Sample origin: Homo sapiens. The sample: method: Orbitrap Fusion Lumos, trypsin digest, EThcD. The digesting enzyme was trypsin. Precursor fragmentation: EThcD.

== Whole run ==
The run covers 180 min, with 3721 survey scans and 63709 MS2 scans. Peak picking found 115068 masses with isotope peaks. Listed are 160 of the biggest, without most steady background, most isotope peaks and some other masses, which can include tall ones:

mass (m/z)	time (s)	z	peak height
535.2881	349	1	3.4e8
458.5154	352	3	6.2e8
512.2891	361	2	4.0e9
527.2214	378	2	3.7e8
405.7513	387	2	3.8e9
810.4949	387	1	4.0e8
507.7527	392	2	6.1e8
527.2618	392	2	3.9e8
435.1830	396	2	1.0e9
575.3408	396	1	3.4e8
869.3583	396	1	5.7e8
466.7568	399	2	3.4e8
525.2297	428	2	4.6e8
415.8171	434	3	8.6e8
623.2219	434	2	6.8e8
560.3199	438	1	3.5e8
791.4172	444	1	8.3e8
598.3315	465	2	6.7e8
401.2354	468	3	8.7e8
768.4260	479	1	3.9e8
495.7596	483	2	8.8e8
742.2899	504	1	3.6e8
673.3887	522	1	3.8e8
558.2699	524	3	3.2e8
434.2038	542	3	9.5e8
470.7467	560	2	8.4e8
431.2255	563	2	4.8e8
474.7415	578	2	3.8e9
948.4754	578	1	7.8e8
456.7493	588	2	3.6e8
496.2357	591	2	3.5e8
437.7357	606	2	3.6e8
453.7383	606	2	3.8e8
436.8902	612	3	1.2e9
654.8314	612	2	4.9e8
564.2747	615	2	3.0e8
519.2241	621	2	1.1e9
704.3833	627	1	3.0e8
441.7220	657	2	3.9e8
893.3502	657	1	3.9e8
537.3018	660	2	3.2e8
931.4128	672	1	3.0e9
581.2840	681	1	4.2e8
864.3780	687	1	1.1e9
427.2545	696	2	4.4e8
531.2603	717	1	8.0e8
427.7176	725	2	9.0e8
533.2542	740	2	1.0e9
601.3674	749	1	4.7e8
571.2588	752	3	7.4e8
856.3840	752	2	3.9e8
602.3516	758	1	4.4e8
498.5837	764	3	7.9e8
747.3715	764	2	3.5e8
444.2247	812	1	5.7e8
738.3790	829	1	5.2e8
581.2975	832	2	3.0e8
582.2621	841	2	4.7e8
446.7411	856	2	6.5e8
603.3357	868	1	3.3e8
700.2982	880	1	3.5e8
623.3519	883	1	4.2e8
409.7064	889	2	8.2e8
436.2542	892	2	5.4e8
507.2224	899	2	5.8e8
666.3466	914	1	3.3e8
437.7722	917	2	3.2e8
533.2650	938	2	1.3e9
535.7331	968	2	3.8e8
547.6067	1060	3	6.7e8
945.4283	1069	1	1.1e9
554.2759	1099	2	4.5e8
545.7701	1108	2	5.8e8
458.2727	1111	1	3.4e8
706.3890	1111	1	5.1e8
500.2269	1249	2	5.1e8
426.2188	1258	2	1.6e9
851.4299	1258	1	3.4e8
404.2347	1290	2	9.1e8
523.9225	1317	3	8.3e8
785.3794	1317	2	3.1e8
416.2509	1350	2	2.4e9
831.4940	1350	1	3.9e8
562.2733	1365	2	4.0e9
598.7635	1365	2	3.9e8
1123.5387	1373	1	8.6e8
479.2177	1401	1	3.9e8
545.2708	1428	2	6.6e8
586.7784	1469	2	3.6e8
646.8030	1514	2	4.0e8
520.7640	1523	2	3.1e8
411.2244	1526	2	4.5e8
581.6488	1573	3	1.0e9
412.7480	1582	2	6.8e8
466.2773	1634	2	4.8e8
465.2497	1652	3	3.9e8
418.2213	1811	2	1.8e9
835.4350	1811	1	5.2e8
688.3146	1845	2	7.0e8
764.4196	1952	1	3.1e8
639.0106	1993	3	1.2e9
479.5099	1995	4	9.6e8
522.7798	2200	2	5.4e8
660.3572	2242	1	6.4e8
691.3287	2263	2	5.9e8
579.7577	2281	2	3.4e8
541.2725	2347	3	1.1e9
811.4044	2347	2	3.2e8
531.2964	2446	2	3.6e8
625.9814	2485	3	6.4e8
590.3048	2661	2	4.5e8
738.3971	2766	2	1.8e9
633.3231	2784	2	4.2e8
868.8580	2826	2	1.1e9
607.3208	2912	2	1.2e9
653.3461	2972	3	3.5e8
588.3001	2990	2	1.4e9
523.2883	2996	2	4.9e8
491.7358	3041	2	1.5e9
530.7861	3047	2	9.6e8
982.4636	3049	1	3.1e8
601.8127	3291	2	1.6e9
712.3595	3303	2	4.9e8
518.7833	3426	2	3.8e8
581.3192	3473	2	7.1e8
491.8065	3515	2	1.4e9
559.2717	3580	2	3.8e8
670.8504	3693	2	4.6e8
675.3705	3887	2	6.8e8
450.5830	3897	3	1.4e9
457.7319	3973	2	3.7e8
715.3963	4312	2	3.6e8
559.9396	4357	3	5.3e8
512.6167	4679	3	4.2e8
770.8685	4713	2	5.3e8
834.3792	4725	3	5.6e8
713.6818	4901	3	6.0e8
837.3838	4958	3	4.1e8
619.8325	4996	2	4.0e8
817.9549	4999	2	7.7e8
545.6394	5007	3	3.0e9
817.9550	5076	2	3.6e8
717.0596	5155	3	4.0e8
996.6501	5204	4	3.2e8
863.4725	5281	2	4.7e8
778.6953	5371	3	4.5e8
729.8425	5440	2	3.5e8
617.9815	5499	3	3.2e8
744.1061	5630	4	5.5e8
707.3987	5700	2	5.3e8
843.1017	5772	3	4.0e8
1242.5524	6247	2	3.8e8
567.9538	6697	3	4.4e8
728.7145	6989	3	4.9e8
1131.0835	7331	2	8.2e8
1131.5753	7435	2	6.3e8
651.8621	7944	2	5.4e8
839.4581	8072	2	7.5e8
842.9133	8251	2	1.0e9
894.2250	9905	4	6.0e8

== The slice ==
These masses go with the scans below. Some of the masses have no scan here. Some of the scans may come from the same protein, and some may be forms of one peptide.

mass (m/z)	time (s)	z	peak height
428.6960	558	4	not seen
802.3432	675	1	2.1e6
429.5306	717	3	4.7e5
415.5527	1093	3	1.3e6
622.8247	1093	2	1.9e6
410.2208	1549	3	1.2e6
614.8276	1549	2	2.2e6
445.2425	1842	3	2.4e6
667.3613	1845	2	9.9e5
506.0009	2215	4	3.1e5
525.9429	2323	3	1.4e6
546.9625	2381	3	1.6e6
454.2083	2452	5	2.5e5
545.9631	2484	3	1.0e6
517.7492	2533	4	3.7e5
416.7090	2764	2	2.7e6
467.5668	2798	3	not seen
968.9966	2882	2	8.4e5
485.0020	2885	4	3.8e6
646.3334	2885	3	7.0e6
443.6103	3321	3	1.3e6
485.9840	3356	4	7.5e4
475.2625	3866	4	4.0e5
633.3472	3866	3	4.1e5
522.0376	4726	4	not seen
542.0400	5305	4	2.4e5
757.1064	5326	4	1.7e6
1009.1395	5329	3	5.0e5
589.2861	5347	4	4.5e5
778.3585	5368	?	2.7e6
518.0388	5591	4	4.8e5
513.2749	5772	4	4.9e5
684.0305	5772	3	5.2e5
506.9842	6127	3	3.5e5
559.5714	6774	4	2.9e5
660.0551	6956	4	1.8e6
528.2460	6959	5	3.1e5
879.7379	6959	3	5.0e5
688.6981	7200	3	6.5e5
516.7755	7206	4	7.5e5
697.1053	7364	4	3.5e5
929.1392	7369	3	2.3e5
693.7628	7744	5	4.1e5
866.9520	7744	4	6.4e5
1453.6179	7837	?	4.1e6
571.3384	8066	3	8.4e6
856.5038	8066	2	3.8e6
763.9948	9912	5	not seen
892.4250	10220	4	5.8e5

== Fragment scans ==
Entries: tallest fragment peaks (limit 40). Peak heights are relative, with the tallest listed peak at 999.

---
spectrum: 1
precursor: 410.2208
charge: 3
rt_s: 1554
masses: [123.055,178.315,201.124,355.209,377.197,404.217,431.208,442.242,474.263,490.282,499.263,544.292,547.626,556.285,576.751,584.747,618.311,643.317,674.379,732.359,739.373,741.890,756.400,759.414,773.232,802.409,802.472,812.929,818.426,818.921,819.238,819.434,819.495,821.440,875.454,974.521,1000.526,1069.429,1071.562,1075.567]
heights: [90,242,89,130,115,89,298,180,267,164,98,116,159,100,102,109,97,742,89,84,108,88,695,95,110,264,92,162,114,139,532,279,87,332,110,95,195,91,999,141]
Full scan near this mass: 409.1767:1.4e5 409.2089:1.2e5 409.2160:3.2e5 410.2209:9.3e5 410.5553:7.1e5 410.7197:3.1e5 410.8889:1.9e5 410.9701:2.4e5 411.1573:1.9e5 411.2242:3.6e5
Peak annotations: y3 +MAR (377.197); y4 +L (490.282); z4 (474.263); z6 +SL (674.379); z9 +SGG (875.454); z10 +V (974.521); z11 +T (1075.567); b8 (739.373); c3 +HTV (355.209); c4 +S (442.242); c5 +G (499.263); c6 +G (556.285); c7 +S (643.317); c8 +L (756.400); c10 +LM (1000.526); c11 +A (1071.562); p-H2O^3 (404.217); int. TV (201.124)
Best match: HTVSGGSLLMAR
Confidence: near certain
From: Roundabout homolog 4 (ROBO4, Q8WZ75)

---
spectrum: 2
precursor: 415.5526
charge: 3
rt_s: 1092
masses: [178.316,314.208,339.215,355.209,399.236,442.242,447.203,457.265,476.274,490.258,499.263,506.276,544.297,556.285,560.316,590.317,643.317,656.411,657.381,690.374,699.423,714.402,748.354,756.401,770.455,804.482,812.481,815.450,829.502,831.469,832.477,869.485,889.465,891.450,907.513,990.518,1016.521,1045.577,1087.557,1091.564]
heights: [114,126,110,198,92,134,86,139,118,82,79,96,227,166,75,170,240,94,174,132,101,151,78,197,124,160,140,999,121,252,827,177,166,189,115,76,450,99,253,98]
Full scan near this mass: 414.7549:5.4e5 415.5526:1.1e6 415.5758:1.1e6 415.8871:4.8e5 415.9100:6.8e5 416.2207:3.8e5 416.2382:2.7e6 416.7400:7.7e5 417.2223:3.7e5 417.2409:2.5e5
Relative to scan 1, the neutral mass is about 16.00 Da heavier. Shared peaks include scan 1's c3, c4, c5, c6, c7 and c8. Shifted by that mass: scan 1's c10 to 1016.521, c11 to 1087.557, y4 to 506.276, z4 to 490.258, z6 to 690.374.
Peak annotations: y4 (506.276); z4 (490.258); z6 +SL (690.374); z9 +SGG (891.450); z10 +V (990.518); z11 +T (1091.564); c3 +HTV (355.209); c4 +S (442.242); c5 +G (499.263); c6 +G (556.285); c7 +S (643.317); c8 +L (756.401); c9 +L (869.485); c10 +M(+15.99) (1016.521); c11 +A (1087.557); y9-H2O (889.465); int. SLL (314.208)
Best match: HTVSGGSLLM(+15.99)AR
Confidence: near certain
From: Roundabout homolog 4 (ROBO4, Q8WZ75)

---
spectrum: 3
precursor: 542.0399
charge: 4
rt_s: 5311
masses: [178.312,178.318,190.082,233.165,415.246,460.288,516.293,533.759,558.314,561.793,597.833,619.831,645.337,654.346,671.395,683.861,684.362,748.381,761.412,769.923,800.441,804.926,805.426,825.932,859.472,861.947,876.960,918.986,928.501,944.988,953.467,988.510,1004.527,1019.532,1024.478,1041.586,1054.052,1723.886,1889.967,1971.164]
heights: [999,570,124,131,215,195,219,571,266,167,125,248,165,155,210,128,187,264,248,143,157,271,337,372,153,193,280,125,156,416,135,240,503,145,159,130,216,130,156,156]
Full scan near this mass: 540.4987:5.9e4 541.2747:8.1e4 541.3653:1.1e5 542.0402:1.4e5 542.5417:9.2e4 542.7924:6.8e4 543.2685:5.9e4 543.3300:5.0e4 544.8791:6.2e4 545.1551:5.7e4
Peak annotations: y4 (460.288); y10^2 (597.833); z5 (558.314); z6 +I (671.395); z7 +E (800.441); z8 +Q (928.501); z9 +L (1041.586); z11^2 +EH (654.346); z13^2 +TL (761.412); z14^2 +E (825.932); z16^2 +HT (944.988); b16 (1889.967); c3 +LFH (415.246); c4 +T (516.293); c5 +E (645.337); c7 +TL (859.472); c8 +E (988.510); c10^2 +HL (619.831); c11^2 +Q (683.861); c12^2 +E (748.381); c13^2 +I (804.926); c14^2 +N (861.947); c17^2 +IAT (1004.527); b8-H2O (953.467); a2 (233.165); c11^2 13C (684.362); c13^2 13C (805.426)
Best match: LFHTETLEHLQEINIATR
Confidence: near certain
From: Rho guanine nucleotide exchange factor 10-like protein (ARHGEF10L, Q9HCE6)

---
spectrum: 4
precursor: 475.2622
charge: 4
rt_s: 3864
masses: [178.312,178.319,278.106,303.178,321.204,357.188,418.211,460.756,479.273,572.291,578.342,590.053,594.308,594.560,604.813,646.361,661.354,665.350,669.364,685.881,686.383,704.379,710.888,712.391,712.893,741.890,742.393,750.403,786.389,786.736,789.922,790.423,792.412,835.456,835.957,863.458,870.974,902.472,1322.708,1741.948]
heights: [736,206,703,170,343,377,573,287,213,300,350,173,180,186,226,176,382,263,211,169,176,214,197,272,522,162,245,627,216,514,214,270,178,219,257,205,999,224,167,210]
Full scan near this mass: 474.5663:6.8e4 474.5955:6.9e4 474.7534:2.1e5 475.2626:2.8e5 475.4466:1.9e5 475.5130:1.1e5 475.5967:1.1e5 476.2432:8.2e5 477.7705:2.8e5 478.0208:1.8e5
Peak annotations: y3 +GAR (303.178); y13^2 (669.364); z8 (742.393); z12^2 (604.813); z13^2 +L (661.354); z14^2 +V (710.888); z16^2 +GT (789.922); z17^2 +F (863.458); b14^2 (741.890); c2 +RF (321.204); c4 +GT (479.273); c5 +V (578.342); c13^2 (685.881); c14^2 +E (750.403); c16^2 +LG (835.456); c17^2 +A (870.974); z13+H (1322.708); c13^2 13C (686.383); z16^2 13C (790.423); c16^2 13C (835.957)
Best match: RFGTVLTEHVAAAELGAR
Confidence: near certain
From: 5-hydroxymethyl-dUMP N-hydrolase (DNPH1, O43598)

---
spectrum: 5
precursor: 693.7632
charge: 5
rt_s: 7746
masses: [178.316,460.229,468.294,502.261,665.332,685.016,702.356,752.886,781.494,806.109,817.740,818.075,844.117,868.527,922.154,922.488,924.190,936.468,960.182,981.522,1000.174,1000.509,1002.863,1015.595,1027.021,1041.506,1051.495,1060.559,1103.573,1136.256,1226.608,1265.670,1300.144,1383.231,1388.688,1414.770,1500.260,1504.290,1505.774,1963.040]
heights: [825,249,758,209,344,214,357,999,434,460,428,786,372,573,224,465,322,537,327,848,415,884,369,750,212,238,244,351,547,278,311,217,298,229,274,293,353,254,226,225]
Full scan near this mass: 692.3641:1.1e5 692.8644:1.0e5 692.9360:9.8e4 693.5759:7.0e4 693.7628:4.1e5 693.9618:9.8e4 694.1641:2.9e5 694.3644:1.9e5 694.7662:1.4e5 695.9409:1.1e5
Peak annotations: z4 (460.229); z6 +IE (702.356); z8 +HP (936.468); z9 +D (1051.495); z13^2 (752.886); z13^3 (502.261); z22^3 (817.740); z27^3 (1000.174); c4 (468.294); c7 +LLS (781.494); c8 +S (868.527); c9 +F (1015.595); c13 (1414.770); c18^2 (981.522); c23^2 (1265.670); c23^3 (844.117); c25^3 +HP (922.154); c27^3 +IE (1002.863); z13+H (1505.774); z22^3 13C (818.075); c25^3 13C (922.488); z27^3 13C (1000.509)
Best match: SLLHLLSSFSPSQDVYLGRPSLDHPIEATER
Confidence: very likely
From: Beta-1,3-N-acetylglucosaminyltransferase radical fringe (RFNG, Q9Y644)

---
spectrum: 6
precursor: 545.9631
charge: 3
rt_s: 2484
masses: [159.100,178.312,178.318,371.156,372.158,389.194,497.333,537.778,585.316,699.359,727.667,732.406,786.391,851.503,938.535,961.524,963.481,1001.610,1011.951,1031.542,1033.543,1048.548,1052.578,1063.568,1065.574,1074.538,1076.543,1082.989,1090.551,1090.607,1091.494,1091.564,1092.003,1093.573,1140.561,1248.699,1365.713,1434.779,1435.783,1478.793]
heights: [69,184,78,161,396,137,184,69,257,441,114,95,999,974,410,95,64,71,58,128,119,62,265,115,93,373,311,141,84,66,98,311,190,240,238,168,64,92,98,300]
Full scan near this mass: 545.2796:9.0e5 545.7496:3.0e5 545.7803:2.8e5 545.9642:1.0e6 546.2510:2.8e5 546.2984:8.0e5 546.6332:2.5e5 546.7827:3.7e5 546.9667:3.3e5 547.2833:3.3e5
Peak annotations: z1 +R (159.100); z4 +KPI (497.333); z7 +APW (851.503); z8 +S (938.535); z9 +N (1052.578); z11 +VP (1248.699); c3 +HAY (389.194); c5 +VP (585.316); c6 +N (699.359); c7 +S (786.391); c10 +APW (1140.561); c12 +KP (1365.713); c13 +I (1478.793)
Best match: HAYVPNSAPWKPIR
Confidence: near certain
From: Protein FAM171A1 (FAM171A1, Q5VUB5)

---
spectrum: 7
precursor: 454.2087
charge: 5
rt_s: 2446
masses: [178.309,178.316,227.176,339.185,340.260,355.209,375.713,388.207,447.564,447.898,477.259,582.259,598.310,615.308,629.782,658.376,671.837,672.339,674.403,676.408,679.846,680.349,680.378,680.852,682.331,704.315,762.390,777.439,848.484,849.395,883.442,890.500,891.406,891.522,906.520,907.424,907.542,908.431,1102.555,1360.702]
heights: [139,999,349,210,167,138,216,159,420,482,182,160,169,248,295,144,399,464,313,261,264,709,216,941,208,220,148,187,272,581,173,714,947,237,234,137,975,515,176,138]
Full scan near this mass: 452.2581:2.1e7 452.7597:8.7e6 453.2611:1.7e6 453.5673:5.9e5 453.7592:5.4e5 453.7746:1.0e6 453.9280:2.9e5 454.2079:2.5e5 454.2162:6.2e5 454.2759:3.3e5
Peak annotations: c10^2 (629.782); c13^3 +HWY (582.259)
Best match: VPM(+15.99)M(+15.99)LQDQEHHWYLHDR
Confidence: toss-up
From: Kallistatin (SERPINA4, P29622), if the peptide is right

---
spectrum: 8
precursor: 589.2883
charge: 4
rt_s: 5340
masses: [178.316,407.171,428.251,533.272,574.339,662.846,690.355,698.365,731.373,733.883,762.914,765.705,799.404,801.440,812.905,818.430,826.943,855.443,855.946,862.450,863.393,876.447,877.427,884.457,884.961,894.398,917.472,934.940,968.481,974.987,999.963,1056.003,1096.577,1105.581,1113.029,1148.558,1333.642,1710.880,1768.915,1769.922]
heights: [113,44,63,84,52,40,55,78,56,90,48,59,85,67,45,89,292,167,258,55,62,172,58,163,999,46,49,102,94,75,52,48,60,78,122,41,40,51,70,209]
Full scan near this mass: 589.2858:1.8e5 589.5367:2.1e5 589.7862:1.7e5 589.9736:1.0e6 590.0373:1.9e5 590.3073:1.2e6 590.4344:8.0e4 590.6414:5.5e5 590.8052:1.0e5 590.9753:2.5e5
Peak annotations: z7 (894.398); z15^2 (917.472); z16^2 +D (974.987); c3 +NM(+15.99)Q (407.171); c7 (863.393); c11 (1333.642); c12^2 +K (731.373); c13^2 +Y (812.905); c14^2 +E (877.427); c15^2 +D (934.940); c17^2 +EI (1056.003); c18^2 +N (1113.029)
Best match: NM(+15.99)QDLVEDLKNKYEDEINK
Confidence: near certain
From: Keratin, type II cytoskeletal 6B (KRT6B, P04259) (or a close relative), a common contaminant

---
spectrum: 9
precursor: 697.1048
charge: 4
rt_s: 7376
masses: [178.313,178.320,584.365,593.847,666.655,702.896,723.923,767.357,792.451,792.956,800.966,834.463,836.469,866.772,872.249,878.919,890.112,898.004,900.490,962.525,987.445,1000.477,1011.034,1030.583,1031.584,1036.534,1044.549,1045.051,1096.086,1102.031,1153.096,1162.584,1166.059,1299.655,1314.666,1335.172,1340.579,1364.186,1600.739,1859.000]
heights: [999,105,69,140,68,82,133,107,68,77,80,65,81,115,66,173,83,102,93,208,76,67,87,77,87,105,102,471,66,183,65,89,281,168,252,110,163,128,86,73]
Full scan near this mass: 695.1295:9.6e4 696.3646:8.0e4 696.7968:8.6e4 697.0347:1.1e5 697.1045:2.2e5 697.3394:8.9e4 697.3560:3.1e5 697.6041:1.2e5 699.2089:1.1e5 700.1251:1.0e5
Peak annotations: z5 (584.365); z7 +SY (834.463); z9 +VP (1030.583); z10^2 +R (593.847); z12^2 +LF (723.923); z13^2 +H (792.451); z15^2 +ES (900.490); z20^2 (1153.096); z23^3 +AEY (890.112); c7 (767.357); c9 +YG (987.445); c12 +ESH (1340.579); c14 +LF (1600.739); c15^2 +R (878.919); c19^2 (1102.031); c20^2 +Q (1166.059); c23^2 +ALL (1314.666); y18-H2O^2 (1045.051); z9+H (1031.584); z13^2 13C (792.956)
Best match: TAEYDVAYGESHLFRVPSYQALLR
Confidence: near certain
From: Collagen alpha-1(VI) chain (COL6A1, P12109)

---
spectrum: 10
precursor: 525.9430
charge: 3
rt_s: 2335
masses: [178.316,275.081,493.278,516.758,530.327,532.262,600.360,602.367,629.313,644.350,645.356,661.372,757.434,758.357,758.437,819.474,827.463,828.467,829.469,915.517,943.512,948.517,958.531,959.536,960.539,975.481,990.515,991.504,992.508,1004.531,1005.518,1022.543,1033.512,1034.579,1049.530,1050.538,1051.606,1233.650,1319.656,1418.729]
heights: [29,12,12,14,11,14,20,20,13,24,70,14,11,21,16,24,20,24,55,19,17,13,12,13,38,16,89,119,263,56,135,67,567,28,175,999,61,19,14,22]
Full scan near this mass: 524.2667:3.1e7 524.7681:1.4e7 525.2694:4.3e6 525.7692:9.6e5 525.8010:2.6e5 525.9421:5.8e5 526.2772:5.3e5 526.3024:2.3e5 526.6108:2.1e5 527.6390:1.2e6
Peak annotations: z6 (629.313); z7 +E (758.357); c4 (493.278); c7 +TPK (819.474); c8 +E (948.517); c11 +EVG (1233.650); c13 +AN (1418.729); z12+H (1319.656)
Best match: LQFSTPKEEVGANR
Confidence: very likely
From: Cadherin-related family member 2 (CDHR2, Q9BYE9)

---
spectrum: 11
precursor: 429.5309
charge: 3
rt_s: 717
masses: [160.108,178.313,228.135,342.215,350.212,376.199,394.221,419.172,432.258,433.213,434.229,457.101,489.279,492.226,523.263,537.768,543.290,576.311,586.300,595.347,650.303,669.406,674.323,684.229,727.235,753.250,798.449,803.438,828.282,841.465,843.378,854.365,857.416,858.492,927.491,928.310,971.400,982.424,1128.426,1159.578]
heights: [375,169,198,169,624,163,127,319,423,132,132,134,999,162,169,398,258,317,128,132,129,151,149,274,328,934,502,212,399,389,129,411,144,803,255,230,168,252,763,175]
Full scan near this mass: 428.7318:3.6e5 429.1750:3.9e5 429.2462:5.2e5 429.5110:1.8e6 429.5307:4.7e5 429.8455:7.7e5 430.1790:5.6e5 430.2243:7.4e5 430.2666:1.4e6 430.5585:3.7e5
Peak annotations: z3 +QFR (434.229); z5 +SE (650.303); b7^2 (419.172); c3 +RYG (394.221); c4 +E (523.263); c7 +DSE (854.365); c8 +Q (982.424)
Best match: RYGEDSEQFR
Confidence: very likely
From: Renin receptor (ATP6AP2, O75787)

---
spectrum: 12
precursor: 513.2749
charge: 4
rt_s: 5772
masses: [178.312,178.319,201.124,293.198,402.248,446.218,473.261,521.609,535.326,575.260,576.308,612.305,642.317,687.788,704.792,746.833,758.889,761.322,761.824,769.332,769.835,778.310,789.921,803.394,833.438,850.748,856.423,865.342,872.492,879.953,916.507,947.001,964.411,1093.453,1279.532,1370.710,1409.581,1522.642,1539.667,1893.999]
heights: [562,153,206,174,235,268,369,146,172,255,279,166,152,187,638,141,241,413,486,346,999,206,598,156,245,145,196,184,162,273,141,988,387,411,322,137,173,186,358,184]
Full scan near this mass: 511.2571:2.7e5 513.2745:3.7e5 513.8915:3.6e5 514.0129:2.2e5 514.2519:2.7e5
Peak annotations: y4 (402.248); y11^2 (576.308); z5 (473.261); z14^2 (758.889); z16^2 +EL (879.953); c2 +FK (293.198); c4 +EL (535.326); c7 +FHP (916.507); c13^2 (789.921); c14^2 +S (833.438); c17^2 +GIG (947.001); z13+H (1370.710)
Best match: FKELFHPYAESLVSGIGR
Confidence: very likely
From: Apolipoprotein A-V (APOA5, Q6Q788)

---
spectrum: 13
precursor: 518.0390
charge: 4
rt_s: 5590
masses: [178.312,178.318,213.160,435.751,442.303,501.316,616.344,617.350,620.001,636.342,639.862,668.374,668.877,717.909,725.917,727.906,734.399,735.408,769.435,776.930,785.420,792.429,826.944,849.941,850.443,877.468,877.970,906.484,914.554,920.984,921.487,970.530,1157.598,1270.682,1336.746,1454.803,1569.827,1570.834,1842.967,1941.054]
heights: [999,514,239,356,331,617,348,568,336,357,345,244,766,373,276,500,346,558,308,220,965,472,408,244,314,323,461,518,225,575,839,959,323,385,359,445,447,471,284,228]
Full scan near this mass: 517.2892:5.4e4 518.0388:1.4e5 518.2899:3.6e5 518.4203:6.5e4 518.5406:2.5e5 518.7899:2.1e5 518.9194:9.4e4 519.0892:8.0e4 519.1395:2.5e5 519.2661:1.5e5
Peak annotations: y13^2 (725.917); y14^2 +S (769.435); z4 (501.316); z5 +D (616.344); z11^2 (639.862); z12^2 +G (668.374); z13^2 +V (717.909); z15^2 +MS (826.944); z16^2 +T (877.468); z17^2 +S (920.984); b2 +VI (213.160); c6 (636.342); c7 +V (735.408); c8 +G (792.429); c11 +IDH (1157.598); c12 +L (1270.682); c14 +AL (1454.803); c14^2 (727.906); c15 +D (1569.827); c15^2 (785.420); c16^2 +E (849.941); c17^2 +I (906.484); c18^2 +K (970.530); z5+H (617.350); z8+H (914.554); z12+H (1336.746); c7-H (734.399); c16^2 13C (850.443); z16^2 13C (877.970); z17^2 13C (921.487); c15 13C (1570.834)
Best match: VISTMSVGIDHLALDEIKK
Confidence: near certain
From: Glyoxylate reductase/hydroxypyruvate reductase (GRHPR, Q9UBQ7)

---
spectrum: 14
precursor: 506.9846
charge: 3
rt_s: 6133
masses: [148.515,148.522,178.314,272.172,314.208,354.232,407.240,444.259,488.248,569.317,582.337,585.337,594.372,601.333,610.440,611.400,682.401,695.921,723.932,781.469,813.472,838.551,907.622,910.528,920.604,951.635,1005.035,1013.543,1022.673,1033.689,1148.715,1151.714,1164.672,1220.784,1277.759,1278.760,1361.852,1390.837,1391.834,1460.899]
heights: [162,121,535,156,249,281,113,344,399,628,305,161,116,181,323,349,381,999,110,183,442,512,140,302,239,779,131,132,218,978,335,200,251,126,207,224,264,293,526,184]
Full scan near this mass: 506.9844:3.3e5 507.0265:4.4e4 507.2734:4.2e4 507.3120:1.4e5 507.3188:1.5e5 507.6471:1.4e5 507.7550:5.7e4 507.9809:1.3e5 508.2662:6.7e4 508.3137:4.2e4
Peak annotations: y2 +PR (272.172); y5 +AEI (585.337); z5 (569.317); z6 +L (682.401); z7 +V (781.469); z10^2 +RPE (582.337); c5 (610.440); c7 +EV (838.551); c8 +L (951.635); c9 +A (1022.673); c10 +E (1151.714); c12 +IP (1361.852); z10+H (1164.672); z11+H (1277.759); z12+H (1390.837); z11+H 13C (1278.760)
Best match: LLLRPEVLAEIPR
Confidence: near certain
From: Pappalysin-2 (PAPPA2, Q9BXP8)

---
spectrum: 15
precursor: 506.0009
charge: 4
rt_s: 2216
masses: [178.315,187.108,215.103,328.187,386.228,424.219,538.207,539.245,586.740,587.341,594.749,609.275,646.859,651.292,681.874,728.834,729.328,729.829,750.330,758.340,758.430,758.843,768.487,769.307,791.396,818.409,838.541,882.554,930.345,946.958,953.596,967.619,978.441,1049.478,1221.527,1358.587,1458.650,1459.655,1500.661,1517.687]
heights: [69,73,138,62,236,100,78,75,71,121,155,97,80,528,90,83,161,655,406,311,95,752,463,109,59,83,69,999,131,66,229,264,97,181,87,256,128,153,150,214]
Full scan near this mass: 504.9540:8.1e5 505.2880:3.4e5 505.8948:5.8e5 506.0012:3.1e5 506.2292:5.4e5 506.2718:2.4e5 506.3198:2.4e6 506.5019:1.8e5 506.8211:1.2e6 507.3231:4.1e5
Peak annotations: z11^2 (646.859); z13^2 +EC(+57.02) (791.396)
Best match: FFEEC(+57.02)DPNKDKHITLK
Confidence: toss-up
From: SPARC-like protein 1 (SPARCL1, Q14515), if the peptide is right

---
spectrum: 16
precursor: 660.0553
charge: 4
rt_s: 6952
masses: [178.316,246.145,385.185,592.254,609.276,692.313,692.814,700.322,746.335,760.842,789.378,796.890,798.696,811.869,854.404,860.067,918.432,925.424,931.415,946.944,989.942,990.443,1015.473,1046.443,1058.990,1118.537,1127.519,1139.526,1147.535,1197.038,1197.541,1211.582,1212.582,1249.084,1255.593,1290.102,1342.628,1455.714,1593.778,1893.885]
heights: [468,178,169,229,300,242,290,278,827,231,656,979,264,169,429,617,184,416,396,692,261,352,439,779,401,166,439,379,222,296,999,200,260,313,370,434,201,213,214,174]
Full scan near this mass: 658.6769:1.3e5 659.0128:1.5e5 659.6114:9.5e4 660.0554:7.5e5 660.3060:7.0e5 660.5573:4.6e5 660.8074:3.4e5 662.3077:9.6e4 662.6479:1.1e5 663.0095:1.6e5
Peak annotations: y13^2 (700.322); y20^2 (1147.535); z4 (385.185); z6 +SH (609.276); z7 +H (746.335); z9 +QG (931.415); z10 +D (1046.443); z11^2 +H (592.254); z13^2 +SL (692.313); z14^2 +H (760.842); z17^2 +DIT (925.424); z18^2 +E (989.942); z20^2 +LW (1139.526); z21^2 +D (1197.038); c2 +LD (246.145); c6 (789.378); c9 +DIT (1118.537); c10 +H (1255.593); c11 +S (1342.628); c12 +L (1455.714); c13^2 +H (796.890); c14^2 +D (854.404); c15^2 +Q (918.432); c16^2 +G (946.944); c17^2 +H (1015.473); c18^2 +S (1058.990); c19^2 +H (1127.519); c21^2 +LG (1212.582); z13^2 13C (692.814); z18^2 13C (990.443)
Best match: LDDLWEDITHSLHDQGHSHLGDP
Confidence: near certain
From: Apolipoprotein A-V (APOA5, Q6Q788)

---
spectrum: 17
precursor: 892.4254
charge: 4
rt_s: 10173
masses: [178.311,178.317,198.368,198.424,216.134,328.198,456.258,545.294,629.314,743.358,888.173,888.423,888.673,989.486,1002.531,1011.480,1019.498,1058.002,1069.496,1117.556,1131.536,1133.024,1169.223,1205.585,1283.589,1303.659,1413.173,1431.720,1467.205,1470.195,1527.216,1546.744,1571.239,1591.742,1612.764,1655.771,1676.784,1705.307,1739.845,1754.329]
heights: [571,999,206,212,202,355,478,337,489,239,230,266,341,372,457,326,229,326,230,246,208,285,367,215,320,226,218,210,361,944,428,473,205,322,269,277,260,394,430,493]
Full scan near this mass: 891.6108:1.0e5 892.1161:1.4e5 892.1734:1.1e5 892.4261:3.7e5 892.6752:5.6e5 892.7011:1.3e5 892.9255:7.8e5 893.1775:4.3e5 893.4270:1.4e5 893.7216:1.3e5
Peak annotations: z5 (629.314); z6 +N (743.358); z8 +YI (1019.498); z9 +W (1205.585); z16^2 (1011.480); z18^2 +QD (1133.024); z21^2 +DVS (1283.589); z28^2 (1676.784); c2 +TP (216.134); c5 +EVT (545.294); c9 (1002.531); c10 +D (1117.556); c12 +VS (1303.659); c13 +Q (1431.720); c14 +D (1546.744); p-NH3^4 (888.173); p-NH3^4 13C (888.423); p-NH3^4 13C2 (888.673)
Best match: TPEVTC(+57.02)VVVDVSQDDPEVQFTWYINNEQVR
Confidence: very likely

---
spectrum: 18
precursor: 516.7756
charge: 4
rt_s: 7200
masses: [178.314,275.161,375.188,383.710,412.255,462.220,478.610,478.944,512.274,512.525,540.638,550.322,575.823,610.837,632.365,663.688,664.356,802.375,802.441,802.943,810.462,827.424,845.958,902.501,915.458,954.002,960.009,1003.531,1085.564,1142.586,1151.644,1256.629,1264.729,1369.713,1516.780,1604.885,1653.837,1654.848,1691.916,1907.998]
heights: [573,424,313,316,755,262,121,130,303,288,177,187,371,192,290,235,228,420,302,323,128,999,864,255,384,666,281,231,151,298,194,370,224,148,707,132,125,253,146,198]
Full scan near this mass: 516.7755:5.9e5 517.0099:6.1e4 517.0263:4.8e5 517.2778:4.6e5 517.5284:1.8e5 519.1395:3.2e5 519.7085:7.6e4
Peak annotations: y13^3 (478.610); y14^3 +W (540.638); z3 +RPR (412.255); z4^2 +H (275.161); z10^2 (575.823); z11^2 +L (632.365); z14^2 +WPG (802.441); z15^2 +S (845.958); z16^2 +L (902.501); z17^2 +D (960.009); c3 +EDL (375.188); c4 +S (462.220); c7 +WPG (802.375); c8 +L (915.458); c10 +AV (1085.564); c11 +G (1142.586); c12 +N (1256.629); c13 +L (1369.713); c14 +F (1516.780); c15 +H (1653.837); c15^2 (827.424); c17^2 +RP (954.002); z4+H (550.322); z10+H (1151.644); z11+H (1264.729); z14+H (1604.885); z15+H (1691.916); p-H2O^4 (512.274); y13^3 13C (478.944); p-H2O^4 13C (512.525); z14^2 13C (802.943)
Best match: EDLSWPGLAVGNLFHRPR
Confidence: near certain
From: Renin receptor (ATP6AP2, O75787)

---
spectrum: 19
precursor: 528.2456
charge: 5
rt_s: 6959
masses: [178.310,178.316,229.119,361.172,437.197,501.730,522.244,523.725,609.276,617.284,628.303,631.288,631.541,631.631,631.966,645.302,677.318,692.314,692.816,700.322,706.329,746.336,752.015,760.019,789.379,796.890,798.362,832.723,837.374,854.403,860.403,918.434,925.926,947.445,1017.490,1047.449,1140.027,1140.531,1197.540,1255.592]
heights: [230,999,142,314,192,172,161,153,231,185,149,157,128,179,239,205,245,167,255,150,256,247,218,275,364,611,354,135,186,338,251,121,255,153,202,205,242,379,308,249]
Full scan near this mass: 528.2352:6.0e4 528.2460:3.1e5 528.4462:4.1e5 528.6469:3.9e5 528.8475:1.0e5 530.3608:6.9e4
Same neutral mass as scan 16, in a different charge state and at about the same time. Recurring here: scan 16's c10, c13^2, c14^2, c15^2, y13^2, z6, z7 and z13^2.
Peak annotations: y13^2 (700.322); z5 (522.244); z6 +S (609.276); z7 +H (746.336); z10^2 +DQG (523.725); z13^2 +SLH (692.314); z17^3 (617.284); z20^3 +LWE (760.019); z21^3 +D (798.362); b2 +LD (229.119); c3 +LDD (361.172); c6 +LWE (789.379); c8 +DI (1017.490); c10 +TH (1255.592); c10^2 (628.303); c13^2 +SLH (796.890); c14^2 +D (854.403); c15^2 +Q (918.434); c16^3 +G (631.631); c17^3 +H (677.318); c18^3 +S (706.329); c19^3 +H (752.015); z10+H (1047.449); c16^3 13C (631.966); z13^2 13C (692.816)
Best match: LDDLWEDITHSLHDQGHSHLGDP
Confidence: near certain
From: Apolipoprotein A-V (APOA5, Q6Q788)

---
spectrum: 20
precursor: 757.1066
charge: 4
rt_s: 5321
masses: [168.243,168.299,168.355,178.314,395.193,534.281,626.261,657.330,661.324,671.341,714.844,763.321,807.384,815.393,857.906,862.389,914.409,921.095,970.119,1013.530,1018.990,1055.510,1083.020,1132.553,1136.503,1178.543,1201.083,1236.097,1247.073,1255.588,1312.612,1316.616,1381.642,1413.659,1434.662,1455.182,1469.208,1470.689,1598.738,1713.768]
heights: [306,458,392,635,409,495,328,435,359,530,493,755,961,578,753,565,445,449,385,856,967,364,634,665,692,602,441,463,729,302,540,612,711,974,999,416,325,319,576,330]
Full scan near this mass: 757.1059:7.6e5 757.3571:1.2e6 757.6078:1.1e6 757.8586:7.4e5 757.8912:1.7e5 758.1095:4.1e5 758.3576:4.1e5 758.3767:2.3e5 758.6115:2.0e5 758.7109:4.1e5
Peak annotations: y13^2 (815.393); y17^3 (661.324); y19^2 +GA (1055.510); z4 (534.281); z5 +H (671.341); z8 +LQT (1013.530); z10^2 +NW (657.330); z11^2 +D (714.844); z13^2 +GQ (807.384); z14^2 +T (857.906); z18^2 (1018.990); z20^2 +AG (1083.020); z21^2 +V (1132.553); z22^2 +H (1201.083); z24^2 +AC(+57.02) (1316.616); z25^3 +E (921.095); z26^3 +F (970.119); c3 +TFE (395.193); c5 +AC(+57.02) (626.261); c6 +H (763.321); c7 +V (862.389); c12 (1255.588); c13 +G (1312.612); c14 +T (1413.659); c15 +G (1470.689); c16 +Q (1598.738); c17 +D (1713.768); c18^2 +N (914.409); c22^2 (1178.543); c23^2 +H (1247.073); c26^2 +FVE (1434.662)
Best match: TFEAC(+57.02)HVAGAPPGTGQDNWLQTHFVER
Confidence: near certain
From: Ephrin type-B receptor 6 (EPHB6, O15197)

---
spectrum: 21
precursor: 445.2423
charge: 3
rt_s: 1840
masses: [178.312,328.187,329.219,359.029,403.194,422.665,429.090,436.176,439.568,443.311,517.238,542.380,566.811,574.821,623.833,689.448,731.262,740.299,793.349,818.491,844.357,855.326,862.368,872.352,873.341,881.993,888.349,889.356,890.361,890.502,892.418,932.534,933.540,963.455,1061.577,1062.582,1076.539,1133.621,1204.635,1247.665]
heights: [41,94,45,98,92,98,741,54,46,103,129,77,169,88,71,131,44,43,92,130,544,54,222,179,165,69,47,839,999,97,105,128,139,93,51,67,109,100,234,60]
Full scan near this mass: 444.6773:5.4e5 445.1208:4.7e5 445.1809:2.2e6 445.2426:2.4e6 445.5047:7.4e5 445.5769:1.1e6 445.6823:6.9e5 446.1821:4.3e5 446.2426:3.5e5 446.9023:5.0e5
Peak annotations: y10^2 (574.821); z4 (443.311); z5 +V (542.380); z6 +F (689.448); z7 +E (818.491); z8 +N (932.534); z9 +E (1061.577); z10^2 +A (566.811); z11^2 +N (623.833); c4 (403.194); c5 +N (517.238); c7 +EF (793.349); c8 +V (892.418); c9 +A (963.455); c10 +L (1076.539); c11 +K (1204.635); z8+H (933.540); z9+H (1062.582); z10+H (1133.621); z11+H (1247.665); p-NH3^3 (439.568)
Best match: ANAENEFVALKK
Confidence: near certain
From: Keratin, type II cuticular Hb4 (KRT84, Q9NSB2) (or a close relative), a common contaminant

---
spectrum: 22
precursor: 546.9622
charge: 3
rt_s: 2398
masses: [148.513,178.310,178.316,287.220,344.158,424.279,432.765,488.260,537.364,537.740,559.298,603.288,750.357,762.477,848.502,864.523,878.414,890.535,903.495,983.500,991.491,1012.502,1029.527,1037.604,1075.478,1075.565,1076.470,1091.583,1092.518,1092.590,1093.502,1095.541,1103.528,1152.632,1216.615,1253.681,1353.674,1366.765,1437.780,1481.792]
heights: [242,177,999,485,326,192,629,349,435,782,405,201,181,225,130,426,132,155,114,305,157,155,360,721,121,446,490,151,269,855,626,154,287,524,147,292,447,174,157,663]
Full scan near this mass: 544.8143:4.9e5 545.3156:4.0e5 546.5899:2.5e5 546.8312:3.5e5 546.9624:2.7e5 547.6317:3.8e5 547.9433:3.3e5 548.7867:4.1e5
Peak annotations: y9 (991.491); z4 (488.260); z5 +D (603.288); z6 +F (750.357); z8 +GA (878.414); z10 +QP (1103.528); z11 +I (1216.615); z12 +H (1353.674); c2 +IR (287.220); c3 +H (424.279); c4 +I (537.364); c6 +QP (762.477); c8 +GA (890.535); c9 +F (1037.604); c10 +D (1152.632); c11 +T (1253.681); c12 +L (1366.765); c13 +D (1481.792); b10-H2O^2 (559.298)
Best match: IRHIQPGAFDTLDR
Confidence: near certain
From: Vasorin (VASN, Q6EMK4)

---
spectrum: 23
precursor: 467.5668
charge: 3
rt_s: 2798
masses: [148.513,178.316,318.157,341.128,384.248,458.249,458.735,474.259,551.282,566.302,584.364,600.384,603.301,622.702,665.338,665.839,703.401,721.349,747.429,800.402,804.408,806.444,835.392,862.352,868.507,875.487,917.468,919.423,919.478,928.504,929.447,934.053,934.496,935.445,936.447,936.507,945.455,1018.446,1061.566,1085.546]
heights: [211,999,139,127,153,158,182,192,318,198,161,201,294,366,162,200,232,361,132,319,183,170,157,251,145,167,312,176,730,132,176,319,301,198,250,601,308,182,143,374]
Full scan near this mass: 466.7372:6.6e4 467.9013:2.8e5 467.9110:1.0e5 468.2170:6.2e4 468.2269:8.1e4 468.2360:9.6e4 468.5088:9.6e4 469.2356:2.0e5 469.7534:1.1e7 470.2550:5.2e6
Peak annotations: -
Best match: unidentified

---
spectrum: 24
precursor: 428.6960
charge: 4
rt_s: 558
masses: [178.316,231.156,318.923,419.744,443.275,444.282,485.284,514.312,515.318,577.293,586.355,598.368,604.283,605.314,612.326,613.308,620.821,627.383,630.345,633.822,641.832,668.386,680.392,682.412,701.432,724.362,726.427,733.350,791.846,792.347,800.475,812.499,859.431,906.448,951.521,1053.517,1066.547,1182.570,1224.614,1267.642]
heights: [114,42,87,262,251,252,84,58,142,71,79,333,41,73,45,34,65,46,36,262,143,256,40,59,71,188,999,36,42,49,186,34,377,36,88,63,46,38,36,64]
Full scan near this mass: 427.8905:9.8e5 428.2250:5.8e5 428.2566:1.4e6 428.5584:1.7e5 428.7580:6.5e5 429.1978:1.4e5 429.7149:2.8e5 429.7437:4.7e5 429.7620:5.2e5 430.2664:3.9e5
Peak annotations: z7 (733.350); c14^2 (791.846); z6+H (605.314); c14^2 13C (792.347)
Best match: SYSC(+57.02)QVTHEGSTVEK
Confidence: toss-up
From: Immunoglobulin lambda-1 light chain (P0DOX8) (or a close relative), if the peptide is right

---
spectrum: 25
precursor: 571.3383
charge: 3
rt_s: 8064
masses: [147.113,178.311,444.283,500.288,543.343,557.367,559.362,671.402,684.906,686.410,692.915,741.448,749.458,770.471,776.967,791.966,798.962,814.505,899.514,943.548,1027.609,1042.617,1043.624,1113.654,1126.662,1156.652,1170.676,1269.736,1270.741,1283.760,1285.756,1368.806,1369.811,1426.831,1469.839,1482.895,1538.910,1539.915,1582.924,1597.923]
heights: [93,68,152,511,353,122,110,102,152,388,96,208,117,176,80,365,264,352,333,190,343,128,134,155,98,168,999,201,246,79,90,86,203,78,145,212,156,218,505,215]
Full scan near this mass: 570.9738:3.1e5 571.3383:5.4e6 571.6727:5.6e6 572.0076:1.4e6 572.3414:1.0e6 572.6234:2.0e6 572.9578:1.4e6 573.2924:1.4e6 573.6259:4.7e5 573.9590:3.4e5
Peak annotations: y1 +K (147.113); y4 +LWI (559.362); y9 (1043.624); y11 +LE (1285.756); y12^2 +V (692.915); y13^2 +L (749.458); z4 (543.343); z6 +AG (671.402); z7 +V (770.471); z8 +E (899.514); z9 +K (1027.609); z10 +E (1156.652); z11 +L (1269.736); z12 +V (1368.806); z12^2 (684.906); z13^2 +L (741.448); z14^2 +D (798.962); c4 (444.283); c5 +L (557.367); c6 +E (686.410); c7 +K (814.505); c8 +E (943.548); c9 +V (1042.617); c10 +A (1113.654); c11 +G (1170.676); c12 +L (1283.760); c13 +W (1469.839); c14 +I (1582.924); c14^2 (791.966); z11+H (1270.741); z12+H (1369.811); z13+H (1482.895); z14+H (1597.923)
Best match: VDLVLEKEVAGLWIK
Confidence: near certain
From: Ganglioside GM2 activator (GM2A, P17900)

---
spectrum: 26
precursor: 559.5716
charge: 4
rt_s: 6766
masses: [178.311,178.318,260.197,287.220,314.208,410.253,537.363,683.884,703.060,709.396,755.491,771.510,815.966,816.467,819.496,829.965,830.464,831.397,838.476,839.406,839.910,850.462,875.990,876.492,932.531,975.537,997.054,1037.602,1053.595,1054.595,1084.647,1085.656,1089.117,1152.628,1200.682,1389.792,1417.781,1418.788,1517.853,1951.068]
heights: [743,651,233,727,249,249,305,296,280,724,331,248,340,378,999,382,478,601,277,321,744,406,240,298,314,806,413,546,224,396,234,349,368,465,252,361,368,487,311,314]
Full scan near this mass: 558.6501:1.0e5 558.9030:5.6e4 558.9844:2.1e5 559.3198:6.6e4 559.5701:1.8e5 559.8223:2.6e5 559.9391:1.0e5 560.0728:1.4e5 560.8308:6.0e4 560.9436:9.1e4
Compared with scan 22, the neutral mass is about 596.39 Da heavier. The peaks in common include that scan's c2, c4, c9 and c10. Shifted by that mass: that scan's z4 to 1084.647 (z9 here).
Peak annotations: y2 +LK (260.197); y6 (771.510); z6 (755.491); z9 +TLD (1084.647); z12 +AFD (1417.781); z12^2 (709.396); z15^2 +QPG (850.462); z17^2 +HI (975.537); c2 +IR (287.220); c4 +HI (537.363); c7 +QPG (819.496); c7^2 (410.253); c9 +AF (1037.602); c10 +D (1152.628); c12^2 +TL (683.884); c15^2 +DRL (875.990); c16^2 +L (932.531); c17^2 +E (997.054); c18^2 +L (1053.595); z9+H (1085.656); z10+H (1200.682); z12+H (1418.788); z17+H (1951.068); c15^2 13C (876.492)
Best match: IRHIQPGAFDTLDRLLELK
Confidence: near certain
From: Vasorin (VASN, Q6EMK4)

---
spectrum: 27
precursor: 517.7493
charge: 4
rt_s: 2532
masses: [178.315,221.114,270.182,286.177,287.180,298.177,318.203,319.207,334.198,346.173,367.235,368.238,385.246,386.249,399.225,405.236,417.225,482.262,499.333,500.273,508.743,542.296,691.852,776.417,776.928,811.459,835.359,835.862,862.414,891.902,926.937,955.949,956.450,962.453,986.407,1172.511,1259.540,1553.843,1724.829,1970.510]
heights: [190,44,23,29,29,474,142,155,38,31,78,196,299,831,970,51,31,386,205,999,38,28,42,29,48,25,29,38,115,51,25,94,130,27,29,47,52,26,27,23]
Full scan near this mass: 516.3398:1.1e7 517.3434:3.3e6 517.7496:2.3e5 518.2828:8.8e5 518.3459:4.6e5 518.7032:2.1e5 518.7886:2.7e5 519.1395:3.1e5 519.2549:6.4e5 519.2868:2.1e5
Peak annotations: z9^2 (542.296); z12^2 +SPD (691.852); z15^2 +EPD (862.414); z16^2 +E (926.937); z17^2 +A (962.453); c3 +QAE (346.173); c9 (986.407); c11 +SV (1172.511); c12 +S (1259.540); c15^2 +SWH (835.359); c16^2 +L (891.902); c17^2 +K (955.949); z6+H (811.459); z15+H (1724.829); c15^2 13C (835.862); c17^2 13C (956.450)
Best match: QAEEPDSPDSVSSWHLKR
Confidence: very likely
From: Ephrin type-B receptor 6 (EPHB6, O15197)

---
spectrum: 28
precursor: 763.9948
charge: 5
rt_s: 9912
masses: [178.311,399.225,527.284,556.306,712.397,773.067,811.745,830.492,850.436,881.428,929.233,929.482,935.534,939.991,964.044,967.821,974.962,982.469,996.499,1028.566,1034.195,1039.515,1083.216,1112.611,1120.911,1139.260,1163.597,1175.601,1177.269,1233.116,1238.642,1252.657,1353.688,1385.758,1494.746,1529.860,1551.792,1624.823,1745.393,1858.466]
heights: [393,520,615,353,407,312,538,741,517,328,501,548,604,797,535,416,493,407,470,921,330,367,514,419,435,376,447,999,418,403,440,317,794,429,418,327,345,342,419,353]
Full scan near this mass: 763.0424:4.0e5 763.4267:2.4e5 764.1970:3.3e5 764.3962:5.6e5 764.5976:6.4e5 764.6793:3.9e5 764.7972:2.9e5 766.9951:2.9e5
Peak annotations: y17^2 (982.469); z7 (830.492); z10^2 +HGS (556.306); z15^2 (881.428); z20^3 (773.067); c13 (1385.758); c17^2 (935.534); c18^2 +G (964.044); c19^2 +E (1028.566); c21^2 +M(+15.99)M(+15.99) (1175.601); c22^2 +D (1233.116); c24^2 +LQ (1353.688); c27^3 +HGS (996.499); c28^3 +L (1034.195); c29^3 +F (1083.216); c30^3 +L (1120.911); c31^3 +Q (1163.597); z10+H (1112.611); int. ALVD (399.225)
Best match: SLADELALVDVLEDKLKGEM(+15.99)M(+15.99)DLQHGSLFLQTPK
Confidence: very likely
From: L-lactate dehydrogenase B chain (LDHB, P07195)

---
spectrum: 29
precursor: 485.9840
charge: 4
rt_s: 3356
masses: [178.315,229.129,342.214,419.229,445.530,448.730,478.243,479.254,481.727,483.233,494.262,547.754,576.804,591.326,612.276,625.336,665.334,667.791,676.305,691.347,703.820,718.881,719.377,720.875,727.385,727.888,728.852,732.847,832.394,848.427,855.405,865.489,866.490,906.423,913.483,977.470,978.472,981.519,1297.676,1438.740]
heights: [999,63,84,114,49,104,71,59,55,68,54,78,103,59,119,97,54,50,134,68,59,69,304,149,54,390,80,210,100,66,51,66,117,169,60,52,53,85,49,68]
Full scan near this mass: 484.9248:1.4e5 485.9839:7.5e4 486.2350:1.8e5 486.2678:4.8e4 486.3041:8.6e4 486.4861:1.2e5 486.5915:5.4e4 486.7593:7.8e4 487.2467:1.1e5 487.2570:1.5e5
Peak annotations: y4 (494.262); z4 (478.243); z5 +I (591.326); z6 +Q (719.377); z7 +E (848.427); z8 +E (977.470); z11^2 +EHY (703.820); z13^2 +RT (832.394); b10^2 (667.791); b10^3 (445.530); c5 (665.334); c7^2 +HY (483.233); c8^2 +E (547.754); c9^2 +E (612.276); c10^2 +Q (676.305); c11^2 +I (732.847); c14^2 +EAF (906.423); z8+H (978.472); p-NH3^4 (481.727)
Best match: NFRTEHYEEQIEAFK
Confidence: near certain
From: Complement component C9 (C9, P02748)

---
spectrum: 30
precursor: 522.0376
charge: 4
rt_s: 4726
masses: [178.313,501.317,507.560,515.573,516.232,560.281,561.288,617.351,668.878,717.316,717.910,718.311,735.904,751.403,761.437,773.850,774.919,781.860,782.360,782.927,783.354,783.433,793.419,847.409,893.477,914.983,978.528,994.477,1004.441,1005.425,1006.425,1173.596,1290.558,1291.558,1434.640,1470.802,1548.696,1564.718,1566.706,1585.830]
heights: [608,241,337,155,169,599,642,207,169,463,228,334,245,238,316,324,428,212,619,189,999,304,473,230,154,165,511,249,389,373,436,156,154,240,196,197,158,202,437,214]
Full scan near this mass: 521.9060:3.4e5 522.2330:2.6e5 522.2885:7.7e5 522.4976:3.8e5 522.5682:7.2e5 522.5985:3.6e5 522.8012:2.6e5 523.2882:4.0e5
Against scan 13, the neutral mass is about 15.99 Da heavier. Recurring here: scan 13's z4 and z13^2. Shifted by that mass, divided by the ion's charge: that scan's c7 to 751.403, c11 to 1173.596, c14 to 1470.802, c14^2 to 735.904, c15 to 1585.830.
Peak annotations: y16^2 (893.477); z4 (501.317); z13^2 (717.910); c7 (751.403); c11 (1173.596); c14 +LAL (1470.802); c14^2 (735.904); c15 +D (1585.830); c15^2 (793.419); c18^2 +EIK (978.528); z5+H (617.351)
Best match: VISTM(+15.99)SVGIDHLALDEIKK
Confidence: very likely
From: Glyoxylate reductase/hydroxypyruvate reductase (GRHPR, Q9UBQ7)

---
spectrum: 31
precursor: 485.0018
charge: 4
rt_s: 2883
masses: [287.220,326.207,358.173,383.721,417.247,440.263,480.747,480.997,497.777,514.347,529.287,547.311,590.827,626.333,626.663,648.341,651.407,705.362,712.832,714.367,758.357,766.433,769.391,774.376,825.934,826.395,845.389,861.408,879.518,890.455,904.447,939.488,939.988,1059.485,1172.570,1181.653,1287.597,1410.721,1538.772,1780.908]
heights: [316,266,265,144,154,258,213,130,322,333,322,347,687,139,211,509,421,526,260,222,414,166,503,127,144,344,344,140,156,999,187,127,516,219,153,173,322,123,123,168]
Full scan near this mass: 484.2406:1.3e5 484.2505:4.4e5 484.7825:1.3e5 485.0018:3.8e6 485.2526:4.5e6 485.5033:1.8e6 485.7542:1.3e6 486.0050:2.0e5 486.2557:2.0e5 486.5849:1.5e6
Peak annotations: y3 +LER (417.247); y6 +DNQ (774.376); y7 +S (861.408); y8^2 +V (480.747); z4 (529.287); z6 +DN (758.357); z7 +S (845.389); z9 +DV (1059.485); z10 +L (1172.570); z11 +D (1287.597); z12^2 +H (712.832); z14^2 +NL (826.395); z15^2 +R (904.447); c2 +LR (287.220); c4 +NL (514.347); c5 +H (651.407); c5^2 (326.207); c6 +D (766.433); c6^2 (383.721); c7 +L (879.518); c7^2 (440.263); c8^2 +D (497.777); c9^2 +V (547.311); c10^2 +S (590.827); c11^2 +D (648.341); c12^2 +N (705.362); c13^2 +Q (769.391); c14^2 +L (825.934); c15^2 +E (890.455)
Best match: LRNLHDLDVSDNQLER
Confidence: near certain
From: Vasorin (VASN, Q6EMK4)

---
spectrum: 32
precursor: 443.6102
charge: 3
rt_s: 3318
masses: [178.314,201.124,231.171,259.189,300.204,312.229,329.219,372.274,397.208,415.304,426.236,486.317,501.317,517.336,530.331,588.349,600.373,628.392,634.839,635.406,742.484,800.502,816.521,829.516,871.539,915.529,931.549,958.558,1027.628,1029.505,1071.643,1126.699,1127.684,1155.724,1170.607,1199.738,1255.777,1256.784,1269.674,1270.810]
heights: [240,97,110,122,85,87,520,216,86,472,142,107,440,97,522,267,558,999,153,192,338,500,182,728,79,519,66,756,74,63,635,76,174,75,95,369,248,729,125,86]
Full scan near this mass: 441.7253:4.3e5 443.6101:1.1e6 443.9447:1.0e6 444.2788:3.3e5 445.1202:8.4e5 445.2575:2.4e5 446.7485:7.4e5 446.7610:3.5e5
Peak annotations: y4 (517.336); y7 +LVS (816.521); y8 +D (931.549); z2 +KK (259.189); z3 +L (372.274); z4 +E (501.317); z5 +S (588.349); z7 +LV (800.502); z8 +D (915.529); z10 +IV (1127.684); z11 +K (1255.777); z11^2 (628.392); c4 (415.304); c5 +D (530.331); c7 +LV (742.484); c8 +S (829.516); c9 +E (958.558); c10 +L (1071.643); c11 +K (1199.738); c11^2 (600.373); z11+H (1256.784)
Best match: GKIVDLVSELKK
Confidence: near certain
From: Kallistatin (SERPINA4, P29622)

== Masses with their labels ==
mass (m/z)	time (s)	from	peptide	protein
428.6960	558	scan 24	SYSC(+57.02)QVTHEGSTVEK (uncertain)	Immunoglobulin lambda-1 light chain (P0DOX8) (or a close relative), if the peptide is right
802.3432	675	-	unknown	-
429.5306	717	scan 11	RYGEDSEQFR	ATP6AP2
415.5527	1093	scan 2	HTVSGGSLLM(+15.99)AR	ROBO4
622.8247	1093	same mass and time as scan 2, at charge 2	HTVSGGSLLM(+15.99)AR	ROBO4
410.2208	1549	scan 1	HTVSGGSLLMAR	ROBO4
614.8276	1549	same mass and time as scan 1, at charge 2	HTVSGGSLLMAR	ROBO4
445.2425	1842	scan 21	ANAENEFVALKK	KRT84 (or a close relative), a contaminant
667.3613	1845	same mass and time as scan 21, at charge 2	ANAENEFVALKK	KRT84 (or a close relative), a contaminant
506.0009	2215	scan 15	FFEEC(+57.02)DPNKDKHITLK (uncertain)	SPARCL1, if the peptide is right
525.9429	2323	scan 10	LQFSTPKEEVGANR	CDHR2
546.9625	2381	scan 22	IRHIQPGAFDTLDR	VASN
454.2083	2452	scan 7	VPM(+15.99)M(+15.99)LQDQEHHWYLHDR (uncertain)	SERPINA4, if the peptide is right
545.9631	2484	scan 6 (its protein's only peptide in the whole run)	HAYVPNSAPWKPIR	FAM171A1 (rests on one peptide)
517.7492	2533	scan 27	QAEEPDSPDSVSSWHLKR	EPHB6
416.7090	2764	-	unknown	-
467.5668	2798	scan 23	unknown	-
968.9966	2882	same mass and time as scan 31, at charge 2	LRNLHDLDVSDNQLER	VASN
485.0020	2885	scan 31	LRNLHDLDVSDNQLER	VASN
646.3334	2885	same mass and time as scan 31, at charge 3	LRNLHDLDVSDNQLER	VASN
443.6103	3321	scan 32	GKIVDLVSELKK	SERPINA4
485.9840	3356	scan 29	NFRTEHYEEQIEAFK	C9
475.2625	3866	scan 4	RFGTVLTEHVAAAELGAR	DNPH1
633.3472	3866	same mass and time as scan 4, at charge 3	RFGTVLTEHVAAAELGAR	DNPH1
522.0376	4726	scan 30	VISTM(+15.99)SVGIDHLALDEIKK	GRHPR
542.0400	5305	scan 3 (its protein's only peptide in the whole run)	LFHTETLEHLQEINIATR	ARHGEF10L (rests on one peptide)
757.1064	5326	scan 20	TFEAC(+57.02)HVAGAPPGTGQDNWLQTHFVER	EPHB6
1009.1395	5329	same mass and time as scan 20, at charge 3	TFEAC(+57.02)HVAGAPPGTGQDNWLQTHFVER	EPHB6
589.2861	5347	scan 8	NM(+15.99)QDLVEDLKNKYEDEINK	KRT6B (or a close relative), a contaminant
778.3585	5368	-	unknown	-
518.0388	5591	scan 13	VISTMSVGIDHLALDEIKK	GRHPR
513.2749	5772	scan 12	FKELFHPYAESLVSGIGR	APOA5
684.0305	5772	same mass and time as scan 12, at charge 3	FKELFHPYAESLVSGIGR	APOA5
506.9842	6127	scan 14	LLLRPEVLAEIPR	PAPPA2
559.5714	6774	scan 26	IRHIQPGAFDTLDRLLELK	VASN
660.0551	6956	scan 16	LDDLWEDITHSLHDQGHSHLGDP	APOA5
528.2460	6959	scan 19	LDDLWEDITHSLHDQGHSHLGDP	APOA5
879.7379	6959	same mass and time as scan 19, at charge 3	LDDLWEDITHSLHDQGHSHLGDP	APOA5
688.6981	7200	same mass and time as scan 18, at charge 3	EDLSWPGLAVGNLFHRPR	ATP6AP2
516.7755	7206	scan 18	EDLSWPGLAVGNLFHRPR	ATP6AP2
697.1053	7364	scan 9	TAEYDVAYGESHLFRVPSYQALLR	COL6A1
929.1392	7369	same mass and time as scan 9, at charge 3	TAEYDVAYGESHLFRVPSYQALLR	COL6A1
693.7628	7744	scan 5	SLLHLLSSFSPSQDVYLGRPSLDHPIEATER	RFNG
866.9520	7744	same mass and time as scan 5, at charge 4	SLLHLLSSFSPSQDVYLGRPSLDHPIEATER	RFNG
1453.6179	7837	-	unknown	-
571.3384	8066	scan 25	VDLVLEKEVAGLWIK	GM2A
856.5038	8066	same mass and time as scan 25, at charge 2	VDLVLEKEVAGLWIK	GM2A
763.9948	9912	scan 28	SLADELALVDVLEDKLKGEM(+15.99)M(+15.99)DLQHGSLFLQTPK	LDHB
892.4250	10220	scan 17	TPEVTC(+57.02)VVVDVSQDDPEVQFTWYINNEQVR	-

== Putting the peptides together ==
- Scans 11 and 18: 2 peptides of Renin receptor (ATP6AP2, O75787). These scans cover residues 56-73 and 225-234 of its 350 residues.
- Scans 12, 16 and 19: 2 peptides of Apolipoprotein A-V (APOA5, Q6Q788). These scans cover residues 187-204 and 344-366 of its 366 residues.
- Scans 20 and 27: 2 peptides of Ephrin type-B receptor 6 (EPHB6, O15197). These scans cover residues 71-97 and 134-151 of its 1021 residues.
- Scans 22, 26 and 31: 3 peptides of Vasorin (VASN, Q6EMK4). These scans cover residues 136-154 and 215-230 of its 673 residues.